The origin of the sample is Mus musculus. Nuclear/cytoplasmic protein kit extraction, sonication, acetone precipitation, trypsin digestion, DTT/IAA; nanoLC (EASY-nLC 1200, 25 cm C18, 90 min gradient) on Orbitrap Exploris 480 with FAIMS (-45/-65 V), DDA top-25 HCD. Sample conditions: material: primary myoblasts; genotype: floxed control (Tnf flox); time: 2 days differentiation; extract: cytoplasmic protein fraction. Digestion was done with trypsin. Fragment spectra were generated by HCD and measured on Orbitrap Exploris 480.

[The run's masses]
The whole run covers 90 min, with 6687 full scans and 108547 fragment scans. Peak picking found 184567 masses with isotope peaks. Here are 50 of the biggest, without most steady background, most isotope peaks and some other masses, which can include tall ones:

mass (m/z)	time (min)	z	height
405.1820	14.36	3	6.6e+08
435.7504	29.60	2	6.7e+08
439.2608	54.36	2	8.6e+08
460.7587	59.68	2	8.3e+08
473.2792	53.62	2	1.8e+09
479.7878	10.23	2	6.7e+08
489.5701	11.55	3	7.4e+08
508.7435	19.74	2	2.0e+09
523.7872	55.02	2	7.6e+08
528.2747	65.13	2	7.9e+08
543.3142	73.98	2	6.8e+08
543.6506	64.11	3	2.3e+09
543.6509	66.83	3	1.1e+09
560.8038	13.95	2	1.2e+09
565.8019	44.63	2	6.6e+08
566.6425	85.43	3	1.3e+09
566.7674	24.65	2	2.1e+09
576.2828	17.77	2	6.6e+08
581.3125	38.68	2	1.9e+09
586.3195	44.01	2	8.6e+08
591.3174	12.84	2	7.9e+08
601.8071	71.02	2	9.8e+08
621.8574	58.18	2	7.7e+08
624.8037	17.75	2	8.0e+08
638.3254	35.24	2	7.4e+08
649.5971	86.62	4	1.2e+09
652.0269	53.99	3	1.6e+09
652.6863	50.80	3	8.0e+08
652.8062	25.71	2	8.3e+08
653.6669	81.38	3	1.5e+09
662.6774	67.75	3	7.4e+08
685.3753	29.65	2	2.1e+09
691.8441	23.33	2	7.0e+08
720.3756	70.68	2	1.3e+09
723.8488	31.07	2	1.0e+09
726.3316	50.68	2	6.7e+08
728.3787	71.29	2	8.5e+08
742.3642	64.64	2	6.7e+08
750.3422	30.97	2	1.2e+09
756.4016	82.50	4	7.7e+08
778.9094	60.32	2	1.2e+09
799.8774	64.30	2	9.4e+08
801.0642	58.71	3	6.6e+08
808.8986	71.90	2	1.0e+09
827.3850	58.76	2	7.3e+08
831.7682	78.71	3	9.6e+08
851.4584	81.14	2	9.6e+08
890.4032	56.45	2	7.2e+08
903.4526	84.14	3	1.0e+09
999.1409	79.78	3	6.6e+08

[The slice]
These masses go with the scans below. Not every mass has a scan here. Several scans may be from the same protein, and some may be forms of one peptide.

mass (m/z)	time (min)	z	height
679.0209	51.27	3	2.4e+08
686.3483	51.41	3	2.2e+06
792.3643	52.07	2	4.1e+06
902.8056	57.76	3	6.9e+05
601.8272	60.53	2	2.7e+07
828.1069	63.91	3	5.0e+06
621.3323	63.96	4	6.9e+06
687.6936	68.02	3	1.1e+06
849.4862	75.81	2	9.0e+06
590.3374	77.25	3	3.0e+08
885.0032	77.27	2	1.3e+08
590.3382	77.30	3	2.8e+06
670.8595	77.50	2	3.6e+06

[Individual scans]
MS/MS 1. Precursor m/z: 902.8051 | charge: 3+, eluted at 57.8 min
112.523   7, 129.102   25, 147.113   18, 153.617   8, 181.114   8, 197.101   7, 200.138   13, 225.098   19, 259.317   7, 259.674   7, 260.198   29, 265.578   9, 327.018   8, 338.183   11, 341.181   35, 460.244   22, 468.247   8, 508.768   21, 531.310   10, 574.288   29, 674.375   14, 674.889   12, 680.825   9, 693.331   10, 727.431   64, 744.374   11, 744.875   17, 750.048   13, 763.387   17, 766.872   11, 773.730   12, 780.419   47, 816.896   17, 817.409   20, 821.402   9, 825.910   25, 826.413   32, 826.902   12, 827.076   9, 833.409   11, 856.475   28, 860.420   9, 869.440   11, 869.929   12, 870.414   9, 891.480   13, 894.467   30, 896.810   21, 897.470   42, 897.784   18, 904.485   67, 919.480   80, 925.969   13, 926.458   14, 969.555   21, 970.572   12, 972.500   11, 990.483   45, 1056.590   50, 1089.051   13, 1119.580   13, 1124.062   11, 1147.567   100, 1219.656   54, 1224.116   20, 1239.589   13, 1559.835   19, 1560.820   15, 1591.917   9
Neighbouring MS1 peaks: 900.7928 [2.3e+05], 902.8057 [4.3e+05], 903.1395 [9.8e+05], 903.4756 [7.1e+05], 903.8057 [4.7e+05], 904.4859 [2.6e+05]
Matched peaks:
147.113  y_1
260.198  y_2
531.310  y_5
727.431  y_7
856.475  y_8
969.555  y_9
1056.590  y_10
1219.656  y_11
674.375  y_12^2
1559.835  y_14
780.419  y_14^2
894.467  y_16^2
972.500  y_18^2
225.098  b_2
338.183  b_3
763.387  b_7
919.480  b_9
460.244  b_9^2
508.768  b_10^2
1147.567  b_11
574.288  b_11^2
744.374  b_14^2
825.910  b_15^2
925.969  b_17^2
990.483  b_18^2
1124.062  b_21^2
1224.116  b_23^2
129.102  y_1-H2O
816.896  b_15-H2O^2
860.420  b_16-H2O^2
197.101  a_2
891.480  a_9
1119.580  a_11
896.810  p-H2O^3
341.181  int. PDK
468.247  int. PVAAE
744.875  b_14^2+i
826.413  b_15^2+i
Peptide matches:
1. SHLGRPDGVPMPDKYSLEPVAAELK (prob. 99%)
From: Phosphoglycerate kinase 1 (Pgk1, P09411)

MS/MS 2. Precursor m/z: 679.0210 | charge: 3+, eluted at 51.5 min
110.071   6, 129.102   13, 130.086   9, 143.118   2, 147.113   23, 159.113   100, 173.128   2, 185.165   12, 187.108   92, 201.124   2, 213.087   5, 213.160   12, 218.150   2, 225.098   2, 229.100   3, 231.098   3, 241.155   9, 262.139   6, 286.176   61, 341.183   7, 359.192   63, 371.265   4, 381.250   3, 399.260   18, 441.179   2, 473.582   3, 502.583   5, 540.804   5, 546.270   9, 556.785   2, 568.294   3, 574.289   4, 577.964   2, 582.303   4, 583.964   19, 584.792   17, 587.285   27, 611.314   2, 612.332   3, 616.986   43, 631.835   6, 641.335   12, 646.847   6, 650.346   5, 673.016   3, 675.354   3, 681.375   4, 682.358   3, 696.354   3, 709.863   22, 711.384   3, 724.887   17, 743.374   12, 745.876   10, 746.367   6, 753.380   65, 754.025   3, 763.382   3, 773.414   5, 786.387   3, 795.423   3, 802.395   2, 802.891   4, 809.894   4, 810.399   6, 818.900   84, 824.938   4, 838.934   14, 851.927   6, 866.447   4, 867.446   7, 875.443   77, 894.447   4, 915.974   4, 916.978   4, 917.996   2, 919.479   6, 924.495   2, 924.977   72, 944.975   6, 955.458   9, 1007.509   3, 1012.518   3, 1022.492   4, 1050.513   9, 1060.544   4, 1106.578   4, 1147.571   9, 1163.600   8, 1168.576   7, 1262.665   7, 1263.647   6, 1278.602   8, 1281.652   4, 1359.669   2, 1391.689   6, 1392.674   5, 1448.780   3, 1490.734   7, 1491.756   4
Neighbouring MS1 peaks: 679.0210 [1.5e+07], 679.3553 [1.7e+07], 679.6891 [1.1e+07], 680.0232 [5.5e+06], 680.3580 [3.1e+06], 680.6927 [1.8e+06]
Matched peaks:
147.113  y_1
262.139  y_2
359.192  y_3
587.285  y_5
743.374  y_7
955.458  y_9
1168.576  y_11
584.792  y_11^2
1281.652  y_12
641.335  y_12^2
709.863  y_13^2
753.380  y_14^2
818.900  y_15^2
875.443  y_16^2
583.964  y_16^3
924.977  y_17^2
616.986  y_17^3
187.108  b_2
286.176  b_3
399.260  b_4
924.495  b_9
540.804  b_10^2
646.847  b_12^2
675.354  b_13^2
724.887  b_14^2
773.414  b_15^2
838.934  b_16^2
944.975  b_18^2
129.102  y_1-H2O
130.086  y_1-NH3
341.183  y_3-H2O
1263.647  y_12-H2O
809.894  y_15-H2O^2
915.974  y_17-H2O^2
381.250  b_4-H2O
159.113  a_2
371.265  a_4
673.016  p-H2O^3
185.165  int. VL-CO
213.087  int. PD
213.160  int. VL
225.098  int. SH
229.100  int. PM
441.179  int. PMPD
110.071  imm(H)
810.399  y_15-H2O^2+i
Peptide matches:
1. SVVLMSHLGRPDGVPMPDK (prob. 99%)
From: Phosphoglycerate kinase 1 (Pgk1, P09411)

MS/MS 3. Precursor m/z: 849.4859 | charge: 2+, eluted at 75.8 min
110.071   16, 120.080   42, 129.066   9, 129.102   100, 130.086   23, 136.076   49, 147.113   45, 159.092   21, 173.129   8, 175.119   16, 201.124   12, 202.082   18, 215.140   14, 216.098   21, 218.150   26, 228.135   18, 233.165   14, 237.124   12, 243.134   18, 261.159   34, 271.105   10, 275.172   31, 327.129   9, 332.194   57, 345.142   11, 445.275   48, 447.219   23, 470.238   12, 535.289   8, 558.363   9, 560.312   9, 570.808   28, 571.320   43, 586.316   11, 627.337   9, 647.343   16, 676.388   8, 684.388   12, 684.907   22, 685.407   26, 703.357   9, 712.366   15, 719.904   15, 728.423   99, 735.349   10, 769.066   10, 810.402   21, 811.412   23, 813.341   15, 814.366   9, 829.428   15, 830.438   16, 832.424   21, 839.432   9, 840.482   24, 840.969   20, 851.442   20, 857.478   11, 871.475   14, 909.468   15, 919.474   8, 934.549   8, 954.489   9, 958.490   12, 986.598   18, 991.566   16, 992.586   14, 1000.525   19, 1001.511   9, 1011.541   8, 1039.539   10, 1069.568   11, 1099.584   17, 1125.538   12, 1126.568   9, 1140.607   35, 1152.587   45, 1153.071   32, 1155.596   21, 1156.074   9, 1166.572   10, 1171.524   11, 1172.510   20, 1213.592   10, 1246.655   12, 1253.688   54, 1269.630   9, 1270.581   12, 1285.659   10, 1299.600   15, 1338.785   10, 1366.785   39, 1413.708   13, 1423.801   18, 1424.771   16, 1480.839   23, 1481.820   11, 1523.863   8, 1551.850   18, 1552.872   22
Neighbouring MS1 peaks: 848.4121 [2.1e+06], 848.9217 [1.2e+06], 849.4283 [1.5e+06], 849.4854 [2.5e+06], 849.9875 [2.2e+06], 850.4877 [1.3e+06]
Matched peaks:
147.113  y_1
218.150  y_2
275.172  y_3
332.194  y_4
445.275  y_5
558.363  y_6
986.598  y_10
684.907  y_13^2
728.423  y_14^2
243.134  b_2
712.366  b_6
1069.568  b_9
535.289  b_9^2
1140.607  b_10
570.808  b_10^2
1253.688  b_11
1366.785  b_12
1423.801  b_13
1480.839  b_14
1551.850  b_15
129.102  y_1-H2O
130.086  y_1-NH3
201.124  y_2-NH3
676.388  y_13-NH3^2
719.904  y_14-NH3^2
470.238  b_8-NH3^2
215.140  a_2
1338.785  a_12
1523.863  a_15
840.482  p-H2O^2
840.969  p-NH3^2
129.066  int. GA
228.135  int. LGG
233.165  int. FL-CO
261.159  int. FL
120.080  imm(F)
685.407  y_13^2+i
Peptide matches:
1. LESPERPFLAILGGAK (prob. 99%)
From: Phosphoglycerate kinase 1 (Pgk1, P09411)

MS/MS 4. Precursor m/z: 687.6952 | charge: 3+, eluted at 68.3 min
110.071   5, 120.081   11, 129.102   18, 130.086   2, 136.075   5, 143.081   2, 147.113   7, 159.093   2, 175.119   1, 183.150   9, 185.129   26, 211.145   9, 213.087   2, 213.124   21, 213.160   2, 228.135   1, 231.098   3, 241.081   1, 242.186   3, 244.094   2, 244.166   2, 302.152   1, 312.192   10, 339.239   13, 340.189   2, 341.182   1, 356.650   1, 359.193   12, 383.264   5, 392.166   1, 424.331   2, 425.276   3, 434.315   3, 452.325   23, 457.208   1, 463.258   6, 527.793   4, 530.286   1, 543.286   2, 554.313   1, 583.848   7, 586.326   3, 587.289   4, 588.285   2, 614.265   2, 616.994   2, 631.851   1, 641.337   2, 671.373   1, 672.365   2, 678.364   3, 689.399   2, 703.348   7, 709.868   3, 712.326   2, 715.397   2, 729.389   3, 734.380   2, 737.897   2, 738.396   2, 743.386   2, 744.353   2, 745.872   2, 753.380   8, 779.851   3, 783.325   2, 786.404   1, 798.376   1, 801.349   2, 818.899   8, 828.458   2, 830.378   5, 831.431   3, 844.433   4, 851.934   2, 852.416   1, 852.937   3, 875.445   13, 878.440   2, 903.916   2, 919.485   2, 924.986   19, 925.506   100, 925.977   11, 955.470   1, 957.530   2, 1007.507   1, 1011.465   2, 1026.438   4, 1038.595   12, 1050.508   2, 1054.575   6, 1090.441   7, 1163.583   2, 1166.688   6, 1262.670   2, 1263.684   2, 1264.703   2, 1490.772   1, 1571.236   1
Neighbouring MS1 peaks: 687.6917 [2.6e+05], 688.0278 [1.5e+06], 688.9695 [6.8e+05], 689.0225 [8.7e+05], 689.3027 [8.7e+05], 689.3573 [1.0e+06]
Compared with scan 2, this peptide measures about 26.02 Da heavier. Shared peaks include scan 2's y_5, y_7, y_12^2, y_13^2, y_14^2, y_15^2, y_16^2 and y_17^2. Moved by the same mass, divided by the ion's charge: scan 2's b_2 to 213.124, b_3 to 312.192, b_4 to 425.276, b_14^2 to 737.897, b_16^2 to 851.934.
Matched peaks:
147.113  y_1
359.193  y_3
587.289  y_5
743.386  y_7
641.337  y_12^2
709.868  y_13^2
753.380  y_14^2
818.899  y_15^2
875.445  y_16^2
924.986  y_17^2
213.124  b_2
312.192  b_3
425.276  b_4
737.897  b_14^2
851.934  b_16^2
129.102  y_1-H2O
130.086  y_1-NH3
341.182  y_3-H2O
729.389  b_14-NH3^2
185.129  a_2
110.071  imm(H)
738.396  b_14^2+i
Peptide matches:
1. (+26)-SVVLMSHLGRPDGVPMPDK (prob. 75%)
From: Phosphoglycerate kinase 1 (Pgk1, P09411), if the peptide is right

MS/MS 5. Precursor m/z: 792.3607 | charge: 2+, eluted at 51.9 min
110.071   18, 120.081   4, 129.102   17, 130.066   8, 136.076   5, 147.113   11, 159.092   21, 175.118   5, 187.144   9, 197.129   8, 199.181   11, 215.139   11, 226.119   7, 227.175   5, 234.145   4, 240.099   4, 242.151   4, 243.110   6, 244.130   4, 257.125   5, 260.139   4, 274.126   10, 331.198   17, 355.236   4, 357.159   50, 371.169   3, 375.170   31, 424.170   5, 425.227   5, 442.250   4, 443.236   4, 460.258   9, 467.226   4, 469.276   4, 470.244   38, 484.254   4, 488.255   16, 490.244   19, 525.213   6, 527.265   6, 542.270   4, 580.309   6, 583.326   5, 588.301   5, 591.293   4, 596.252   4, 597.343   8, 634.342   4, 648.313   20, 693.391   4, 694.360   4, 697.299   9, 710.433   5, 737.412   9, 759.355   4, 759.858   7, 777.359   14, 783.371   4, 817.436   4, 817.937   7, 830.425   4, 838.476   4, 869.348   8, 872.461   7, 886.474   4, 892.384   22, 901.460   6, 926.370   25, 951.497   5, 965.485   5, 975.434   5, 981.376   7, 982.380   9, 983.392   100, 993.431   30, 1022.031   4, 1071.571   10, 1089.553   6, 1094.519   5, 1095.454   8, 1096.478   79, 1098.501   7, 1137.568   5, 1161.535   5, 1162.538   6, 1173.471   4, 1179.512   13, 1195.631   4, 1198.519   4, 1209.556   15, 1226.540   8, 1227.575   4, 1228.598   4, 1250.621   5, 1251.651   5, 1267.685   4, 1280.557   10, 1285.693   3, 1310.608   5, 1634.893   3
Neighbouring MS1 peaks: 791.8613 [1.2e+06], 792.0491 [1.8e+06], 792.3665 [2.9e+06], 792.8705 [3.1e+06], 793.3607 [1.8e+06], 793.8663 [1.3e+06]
Matched peaks:
147.113  y_1
424.170  y_4
525.213  y_5
596.252  y_6
697.299  y_7
869.348  y_9
926.370  y_10
983.392  y_11
1096.478  y_12
1209.556  y_13
1310.608  y_14
274.126  b_3
375.170  b_4
488.255  b_5
129.102  y_1-H2O
357.159  b_4-H2O
470.244  b_5-H2O
583.326  b_6-H2O
460.258  a_5
187.144  int. IT-CO
197.129  int. IT-H2O
199.181  int. II-CO
215.139  int. IT
227.175  int. II
Peptide matches:
1. GCITIIGGGDTATCCAK (prob. 90%)
From: Phosphoglycerate kinase 1 (Pgk1, P09411)

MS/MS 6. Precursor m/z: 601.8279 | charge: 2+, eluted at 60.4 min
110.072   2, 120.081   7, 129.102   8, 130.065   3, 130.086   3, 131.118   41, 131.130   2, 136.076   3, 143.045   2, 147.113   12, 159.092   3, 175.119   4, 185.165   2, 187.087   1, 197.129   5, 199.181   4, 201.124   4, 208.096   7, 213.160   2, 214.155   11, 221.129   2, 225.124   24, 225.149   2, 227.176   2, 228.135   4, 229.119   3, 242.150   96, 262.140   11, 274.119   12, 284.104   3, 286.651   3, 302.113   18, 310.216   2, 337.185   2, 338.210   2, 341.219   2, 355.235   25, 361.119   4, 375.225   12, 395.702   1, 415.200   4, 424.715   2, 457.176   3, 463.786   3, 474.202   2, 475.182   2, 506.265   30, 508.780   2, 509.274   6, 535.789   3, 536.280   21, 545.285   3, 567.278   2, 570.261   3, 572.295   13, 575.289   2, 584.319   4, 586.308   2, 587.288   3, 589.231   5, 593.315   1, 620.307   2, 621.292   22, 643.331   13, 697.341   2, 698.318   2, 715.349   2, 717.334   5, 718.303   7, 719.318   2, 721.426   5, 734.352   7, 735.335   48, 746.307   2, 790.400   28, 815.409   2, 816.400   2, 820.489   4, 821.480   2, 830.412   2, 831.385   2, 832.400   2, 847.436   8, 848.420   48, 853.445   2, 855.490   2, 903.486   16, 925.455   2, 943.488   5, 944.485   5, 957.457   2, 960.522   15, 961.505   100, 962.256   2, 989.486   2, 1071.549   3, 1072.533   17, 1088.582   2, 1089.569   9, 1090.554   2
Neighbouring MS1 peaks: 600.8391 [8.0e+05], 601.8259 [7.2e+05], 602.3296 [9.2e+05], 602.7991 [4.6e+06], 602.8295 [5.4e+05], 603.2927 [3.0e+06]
Matched peaks:
147.113  y_1
262.140  y_2
375.225  y_3
506.265  y_4
621.292  y_5
735.335  y_6
848.420  y_7
424.715  y_7^2
961.505  y_8
1089.569  y_9
545.285  y_9^2
242.150  b_2
355.235  b_3
129.102  y_1-H2O
130.086  y_1-NH3
718.303  y_6-NH3
830.412  y_7-H2O
831.385  y_7-NH3
943.488  y_8-H2O
944.485  y_8-NH3
1071.549  y_9-H2O
1072.533  y_9-NH3
536.280  y_9-H2O^2
225.124  b_2-NH3
338.210  b_3-NH3
214.155  a_2
593.315  p-NH3^2
199.181  int. LI-CO
201.124  int. LD-CO
227.176  int. LI
228.135  int. IN
229.119  int. LD
341.219  int. LIN
361.119  int. NN(deam)M
474.202  int. INN(deam)M
Peptide matches:
1. IQLINN(deam)MLDK (prob. 90%)
2. IQLIN(deam)NMLDK (prob. 10%)
The site of the modification is ambiguous.
From: Phosphoglycerate kinase 1 (Pgk1, P09411)

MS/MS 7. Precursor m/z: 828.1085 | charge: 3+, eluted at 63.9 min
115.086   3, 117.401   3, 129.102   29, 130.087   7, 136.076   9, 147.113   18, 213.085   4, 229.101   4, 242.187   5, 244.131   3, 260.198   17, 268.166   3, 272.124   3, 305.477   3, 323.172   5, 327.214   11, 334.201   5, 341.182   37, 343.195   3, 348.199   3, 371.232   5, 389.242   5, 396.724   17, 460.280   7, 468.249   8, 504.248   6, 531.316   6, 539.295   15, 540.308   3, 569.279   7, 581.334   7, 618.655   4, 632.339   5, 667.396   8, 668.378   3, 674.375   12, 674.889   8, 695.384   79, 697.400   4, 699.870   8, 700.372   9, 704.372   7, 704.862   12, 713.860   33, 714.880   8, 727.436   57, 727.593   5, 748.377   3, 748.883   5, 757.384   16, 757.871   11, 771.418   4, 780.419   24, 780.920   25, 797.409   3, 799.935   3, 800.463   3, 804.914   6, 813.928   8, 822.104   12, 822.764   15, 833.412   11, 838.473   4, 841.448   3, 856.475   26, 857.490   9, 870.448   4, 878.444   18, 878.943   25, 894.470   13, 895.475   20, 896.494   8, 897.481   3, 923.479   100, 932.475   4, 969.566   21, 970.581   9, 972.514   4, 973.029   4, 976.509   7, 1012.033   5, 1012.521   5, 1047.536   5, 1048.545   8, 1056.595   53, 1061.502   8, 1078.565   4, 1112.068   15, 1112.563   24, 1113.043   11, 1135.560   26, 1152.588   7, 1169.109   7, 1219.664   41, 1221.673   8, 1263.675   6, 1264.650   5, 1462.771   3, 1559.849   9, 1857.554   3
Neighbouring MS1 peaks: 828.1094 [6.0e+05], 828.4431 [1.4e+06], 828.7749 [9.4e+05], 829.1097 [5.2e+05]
Against scan 1, the neutral mass is about 224.09 Da lighter. Recurring here: scan 1's y_9, y_10, y_11, y_12^2, y_14, y_14^2, y_16^2 and y_18^2. Moved by the same mass, divided by the ion's charge: scan 1's b_7 to 539.295 (b_5 here), b_9 to 695.384 (b_7 here), b_9^2 to 348.199 (b_7^2 here), b_10^2 to 396.724 (b_8^2 here), b_11 to 923.479 (b_9 here).
Matched peaks:
147.113  y_1
260.198  y_2
389.242  y_3
460.280  y_4
531.316  y_5
727.436  y_7
856.475  y_8
969.566  y_9
1056.595  y_10
1219.664  y_11
674.375  y_12^2
1462.771  y_13
1559.849  y_14
780.419  y_14^2
894.470  y_16^2
972.514  y_18^2
1078.565  y_20^2
327.214  b_3
539.295  b_5
695.384  b_7
348.199  b_7^2
396.724  b_8^2
923.479  b_9
1135.560  b_11
1263.675  b_12
632.339  b_12^2
713.860  b_13^2
757.384  b_14^2
813.928  b_15^2
878.444  b_16^2
976.509  b_18^2
1012.033  b_19^2
1047.536  b_20^2
1112.068  b_21^2
129.102  y_1-H2O
130.087  y_1-NH3
242.187  y_2-H2O
371.232  y_3-H2O
838.473  y_8-H2O
771.418  y_14-H2O^2
704.862  b_13-H2O^2
748.377  b_14-H2O^2
804.914  b_15-H2O^2
667.396  a_7
822.104  p-H2O^3
229.101  int. PM
244.131  int. DK
268.166  int. PVA
272.124  int. DGV
341.182  int. PDK
468.249  int. PVAAE
504.248  int. PDKY
569.279  int. PMPDK
581.334  int. PVAAEL
136.076  imm(Y)
748.883  b_14-H2O^2+i
780.920  y_14^2+i
878.943  b_16^2+i
1112.563  b_21^2+i
Peptide matches:
1. LGRPDGVPMPDKYSLEPVAAELK (prob. 99%)
From: Phosphoglycerate kinase 1 (Pgk1, P09411)

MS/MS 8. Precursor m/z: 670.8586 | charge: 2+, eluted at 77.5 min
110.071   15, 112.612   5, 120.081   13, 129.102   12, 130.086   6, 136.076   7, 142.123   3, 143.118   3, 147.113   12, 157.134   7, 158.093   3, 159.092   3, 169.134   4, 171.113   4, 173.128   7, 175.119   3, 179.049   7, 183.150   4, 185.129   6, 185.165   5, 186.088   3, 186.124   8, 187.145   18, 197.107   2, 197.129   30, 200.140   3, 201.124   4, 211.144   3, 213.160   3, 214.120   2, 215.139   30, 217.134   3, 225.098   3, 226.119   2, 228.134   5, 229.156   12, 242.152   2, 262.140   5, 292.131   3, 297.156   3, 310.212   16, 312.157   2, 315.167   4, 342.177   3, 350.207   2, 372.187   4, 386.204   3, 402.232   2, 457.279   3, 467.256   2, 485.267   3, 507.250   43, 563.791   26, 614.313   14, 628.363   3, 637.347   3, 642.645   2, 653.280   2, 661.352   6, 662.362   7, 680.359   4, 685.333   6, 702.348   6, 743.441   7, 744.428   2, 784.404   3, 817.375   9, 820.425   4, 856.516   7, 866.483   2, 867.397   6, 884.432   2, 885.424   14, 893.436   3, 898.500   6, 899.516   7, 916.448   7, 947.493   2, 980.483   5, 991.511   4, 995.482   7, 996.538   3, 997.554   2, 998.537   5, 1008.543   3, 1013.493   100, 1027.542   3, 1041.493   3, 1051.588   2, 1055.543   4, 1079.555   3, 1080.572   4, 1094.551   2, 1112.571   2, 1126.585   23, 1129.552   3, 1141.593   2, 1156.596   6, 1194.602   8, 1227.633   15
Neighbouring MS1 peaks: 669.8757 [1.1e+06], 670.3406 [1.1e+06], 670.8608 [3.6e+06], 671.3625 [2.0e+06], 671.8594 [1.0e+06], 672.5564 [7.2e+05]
Matched peaks:
147.113  y_1
262.140  y_2
680.359  y_6
817.375  y_7
916.448  y_8
1013.493  y_9
507.250  y_9^2
1126.585  y_10
563.791  y_10^2
1227.633  y_11
614.313  y_11^2
215.139  b_2
661.352  b_6
1008.543  b_9
1079.555  b_10
1194.602  b_11
129.102  y_1-H2O
130.086  y_1-NH3
315.167  y_3-H2O
662.362  y_6-H2O
995.482  y_9-H2O
197.129  b_2-H2O
310.212  b_3-H2O
187.145  a_2
1051.588  a_10
173.128  int. VT-CO
183.150  int. LP-CO
201.124  int. VT
211.144  int. LP
120.081  imm(F)
Peptide matches:
1. ITLPVDFVTADK, carrying a sodium ion in place of a proton (+21.982 Da) at an undetermined site (prob. 90%)
From: Phosphoglycerate kinase 1 (Pgk1, P09411)

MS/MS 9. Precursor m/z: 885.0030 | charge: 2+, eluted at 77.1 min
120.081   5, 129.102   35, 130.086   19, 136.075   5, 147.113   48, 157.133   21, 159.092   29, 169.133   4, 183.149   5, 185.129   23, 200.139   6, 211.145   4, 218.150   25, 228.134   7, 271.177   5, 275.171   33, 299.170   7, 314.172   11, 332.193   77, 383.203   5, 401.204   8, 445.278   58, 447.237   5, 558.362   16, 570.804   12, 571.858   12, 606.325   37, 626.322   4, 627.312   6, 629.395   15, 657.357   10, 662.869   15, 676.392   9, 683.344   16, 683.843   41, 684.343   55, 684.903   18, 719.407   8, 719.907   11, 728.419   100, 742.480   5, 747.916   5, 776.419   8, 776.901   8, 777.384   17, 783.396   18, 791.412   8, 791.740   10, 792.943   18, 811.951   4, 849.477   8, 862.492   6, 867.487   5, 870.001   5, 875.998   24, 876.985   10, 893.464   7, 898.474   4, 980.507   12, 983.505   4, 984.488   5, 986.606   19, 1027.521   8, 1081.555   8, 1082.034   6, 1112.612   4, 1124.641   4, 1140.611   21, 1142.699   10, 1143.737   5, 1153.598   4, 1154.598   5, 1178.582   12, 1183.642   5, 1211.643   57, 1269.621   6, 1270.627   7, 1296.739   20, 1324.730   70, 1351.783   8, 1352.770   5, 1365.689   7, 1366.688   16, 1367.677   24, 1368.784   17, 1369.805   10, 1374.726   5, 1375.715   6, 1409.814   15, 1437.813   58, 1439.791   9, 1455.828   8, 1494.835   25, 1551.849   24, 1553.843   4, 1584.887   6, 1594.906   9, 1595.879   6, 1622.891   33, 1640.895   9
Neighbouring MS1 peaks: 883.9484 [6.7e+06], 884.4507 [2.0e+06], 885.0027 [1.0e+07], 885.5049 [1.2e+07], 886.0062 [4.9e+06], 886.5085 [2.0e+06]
Against scan 3, the neutral mass is about 71.03 Da heavier. The peaks in common include scan 3's y_2, y_3, y_4, y_5, y_6, y_10, y_13^2 and y_14^2. Shifted by that mass, divided by the ion's charge: scan 3's b_2 to 314.172 (b_3 here), b_6 to 783.396 (b_7 here), b_9 to 1140.611 (b_10 here), b_9^2 to 570.804 (b_10^2 here), b_10 to 1211.643 (b_11 here).
Matched peaks:
147.113  y_1
218.150  y_2
275.171  y_3
332.193  y_4
445.278  y_5
558.362  y_6
629.395  y_7
742.480  y_8
986.606  y_10
1142.699  y_11
571.858  y_11^2
1368.784  y_13
684.903  y_13^2
1455.828  y_14
728.419  y_14^2
1584.887  y_15
792.943  y_15^2
849.477  y_16^2
185.129  b_2
314.172  b_3
401.204  b_4
783.396  b_7
1027.521  b_9
1140.611  b_10
570.804  b_10^2
1211.643  b_11
606.325  b_11^2
1324.730  b_12
662.869  b_12^2
1437.813  b_13
719.407  b_13^2
1494.835  b_14
747.916  b_14^2
1551.849  b_15
1622.891  b_16
811.951  b_16^2
129.102  y_1-H2O
130.086  y_1-NH3
200.139  y_2-H2O
1351.783  y_13-NH3
676.392  y_13-NH3^2
719.907  y_14-NH3^2
157.133  a_2
1112.612  a_10
1183.642  a_11
1296.739  a_12
1409.814  a_13
1594.906  a_16
875.998  p-H2O^2
228.134  int. LGG
299.170  int. LGGA
383.203  int. PER
120.081  imm(F)
Peptide matches:
1. ALESPERPFLAILGGAK (prob. 99%)
From: Phosphoglycerate kinase 1 (Pgk1, P09411)

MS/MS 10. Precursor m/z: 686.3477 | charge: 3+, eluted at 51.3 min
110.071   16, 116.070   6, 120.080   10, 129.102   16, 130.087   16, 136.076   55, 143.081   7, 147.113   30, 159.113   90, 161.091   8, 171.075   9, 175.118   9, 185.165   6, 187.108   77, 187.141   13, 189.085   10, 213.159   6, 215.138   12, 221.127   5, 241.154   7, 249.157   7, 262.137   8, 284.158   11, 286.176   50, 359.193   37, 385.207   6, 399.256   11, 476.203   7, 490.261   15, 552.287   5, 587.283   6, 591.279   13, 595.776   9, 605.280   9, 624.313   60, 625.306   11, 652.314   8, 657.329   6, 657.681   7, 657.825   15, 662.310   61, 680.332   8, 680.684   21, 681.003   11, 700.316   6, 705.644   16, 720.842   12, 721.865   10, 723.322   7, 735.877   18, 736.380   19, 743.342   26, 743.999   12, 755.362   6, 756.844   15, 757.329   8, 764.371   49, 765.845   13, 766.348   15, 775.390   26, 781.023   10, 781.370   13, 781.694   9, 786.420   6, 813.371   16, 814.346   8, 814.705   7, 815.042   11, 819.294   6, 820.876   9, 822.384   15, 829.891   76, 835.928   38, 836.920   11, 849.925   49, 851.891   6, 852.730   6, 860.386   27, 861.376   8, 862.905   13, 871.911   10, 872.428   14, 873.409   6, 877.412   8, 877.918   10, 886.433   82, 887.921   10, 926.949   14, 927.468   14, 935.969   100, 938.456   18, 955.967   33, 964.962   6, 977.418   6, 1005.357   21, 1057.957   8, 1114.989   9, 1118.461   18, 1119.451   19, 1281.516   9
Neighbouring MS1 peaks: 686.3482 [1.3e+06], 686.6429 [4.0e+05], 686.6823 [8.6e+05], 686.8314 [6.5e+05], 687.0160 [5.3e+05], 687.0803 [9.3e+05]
Relative to scan 2, this peptide measures about 21.98 Da heavier. Recurring here: scan 2's b_2, b_3, b_4, y_1, y_2, y_3 and y_5. Moved by the same mass, divided by the ion's charge: scan 2's b_12^2 to 657.825, b_14^2 to 735.877, b_16^2 to 849.925, b_18^2 to 955.967, y_11^2 to 595.776.
Matched peaks:
147.113  y_1
262.137  y_2
359.193  y_3
587.283  y_5
595.776  y_11^2
764.371  y_14^2
829.891  y_15^2
886.433  y_16^2
935.969  y_17^2
624.313  y_17^3
187.108  b_2
286.176  b_3
399.256  b_4
657.825  b_12^2
735.877  b_14^2
849.925  b_16^2
955.967  b_18^2
129.102  y_1-H2O
130.087  y_1-NH3
755.362  y_14-H2O^2
820.876  y_15-H2O^2
877.918  y_16-NH3^2
736.380  b_7-H2O
775.390  b_15-H2O^2
159.113  a_2
185.165  int. VL-CO
213.159  int. VL
110.071  imm(H)
Peptide matches:
1. SVVLMSHLGRPDGVPMPDK plus a sodium ion in place of a proton (+21.982 Da), site not determined (prob. 90%)
From: Phosphoglycerate kinase 1 (Pgk1, P09411)

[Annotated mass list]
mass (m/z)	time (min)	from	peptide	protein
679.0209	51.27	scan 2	SVVLMSHLGRPDGVPMPDK	Pgk1
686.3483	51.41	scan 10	SVVLMSHLGRPDGVPMPDK with a sodium ion in place of a proton (+21.982 Da); the site is not settled	Pgk1
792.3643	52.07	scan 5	GCITIIGGGDTATCCAK	Pgk1
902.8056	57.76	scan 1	SHLGRPDGVPMPDKYSLEPVAAELK	Pgk1
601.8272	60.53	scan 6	IQLINN(deam)MLDK (site uncertain)	Pgk1
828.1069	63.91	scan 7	LGRPDGVPMPDKYSLEPVAAELK	Pgk1
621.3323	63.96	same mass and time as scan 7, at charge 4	LGRPDGVPMPDKYSLEPVAAELK	Pgk1
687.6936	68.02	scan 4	(+26)-SVVLMSHLGRPDGVPMPDK (uncertain)	Pgk1, if the peptide is right
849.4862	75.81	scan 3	LESPERPFLAILGGAK	Pgk1
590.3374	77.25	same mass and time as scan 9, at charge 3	ALESPERPFLAILGGAK	Pgk1
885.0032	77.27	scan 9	ALESPERPFLAILGGAK	Pgk1
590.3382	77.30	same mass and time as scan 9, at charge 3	ALESPERPFLAILGGAK	Pgk1
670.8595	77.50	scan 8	ITLPVDFVTADK plus a sodium ion in place of a proton (+21.982 Da), site not determined	Pgk1

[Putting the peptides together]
- Scans 1, 2, 3, 5, 6, 7, 8, 9 and 10: 8 peptides of Phosphoglycerate kinase 1 (Pgk1, P09411). These scans cover residues 57-86, 200-216, 221-230, 280-291 and 366-382 of its 417 residues. Scan 4 may belong here too.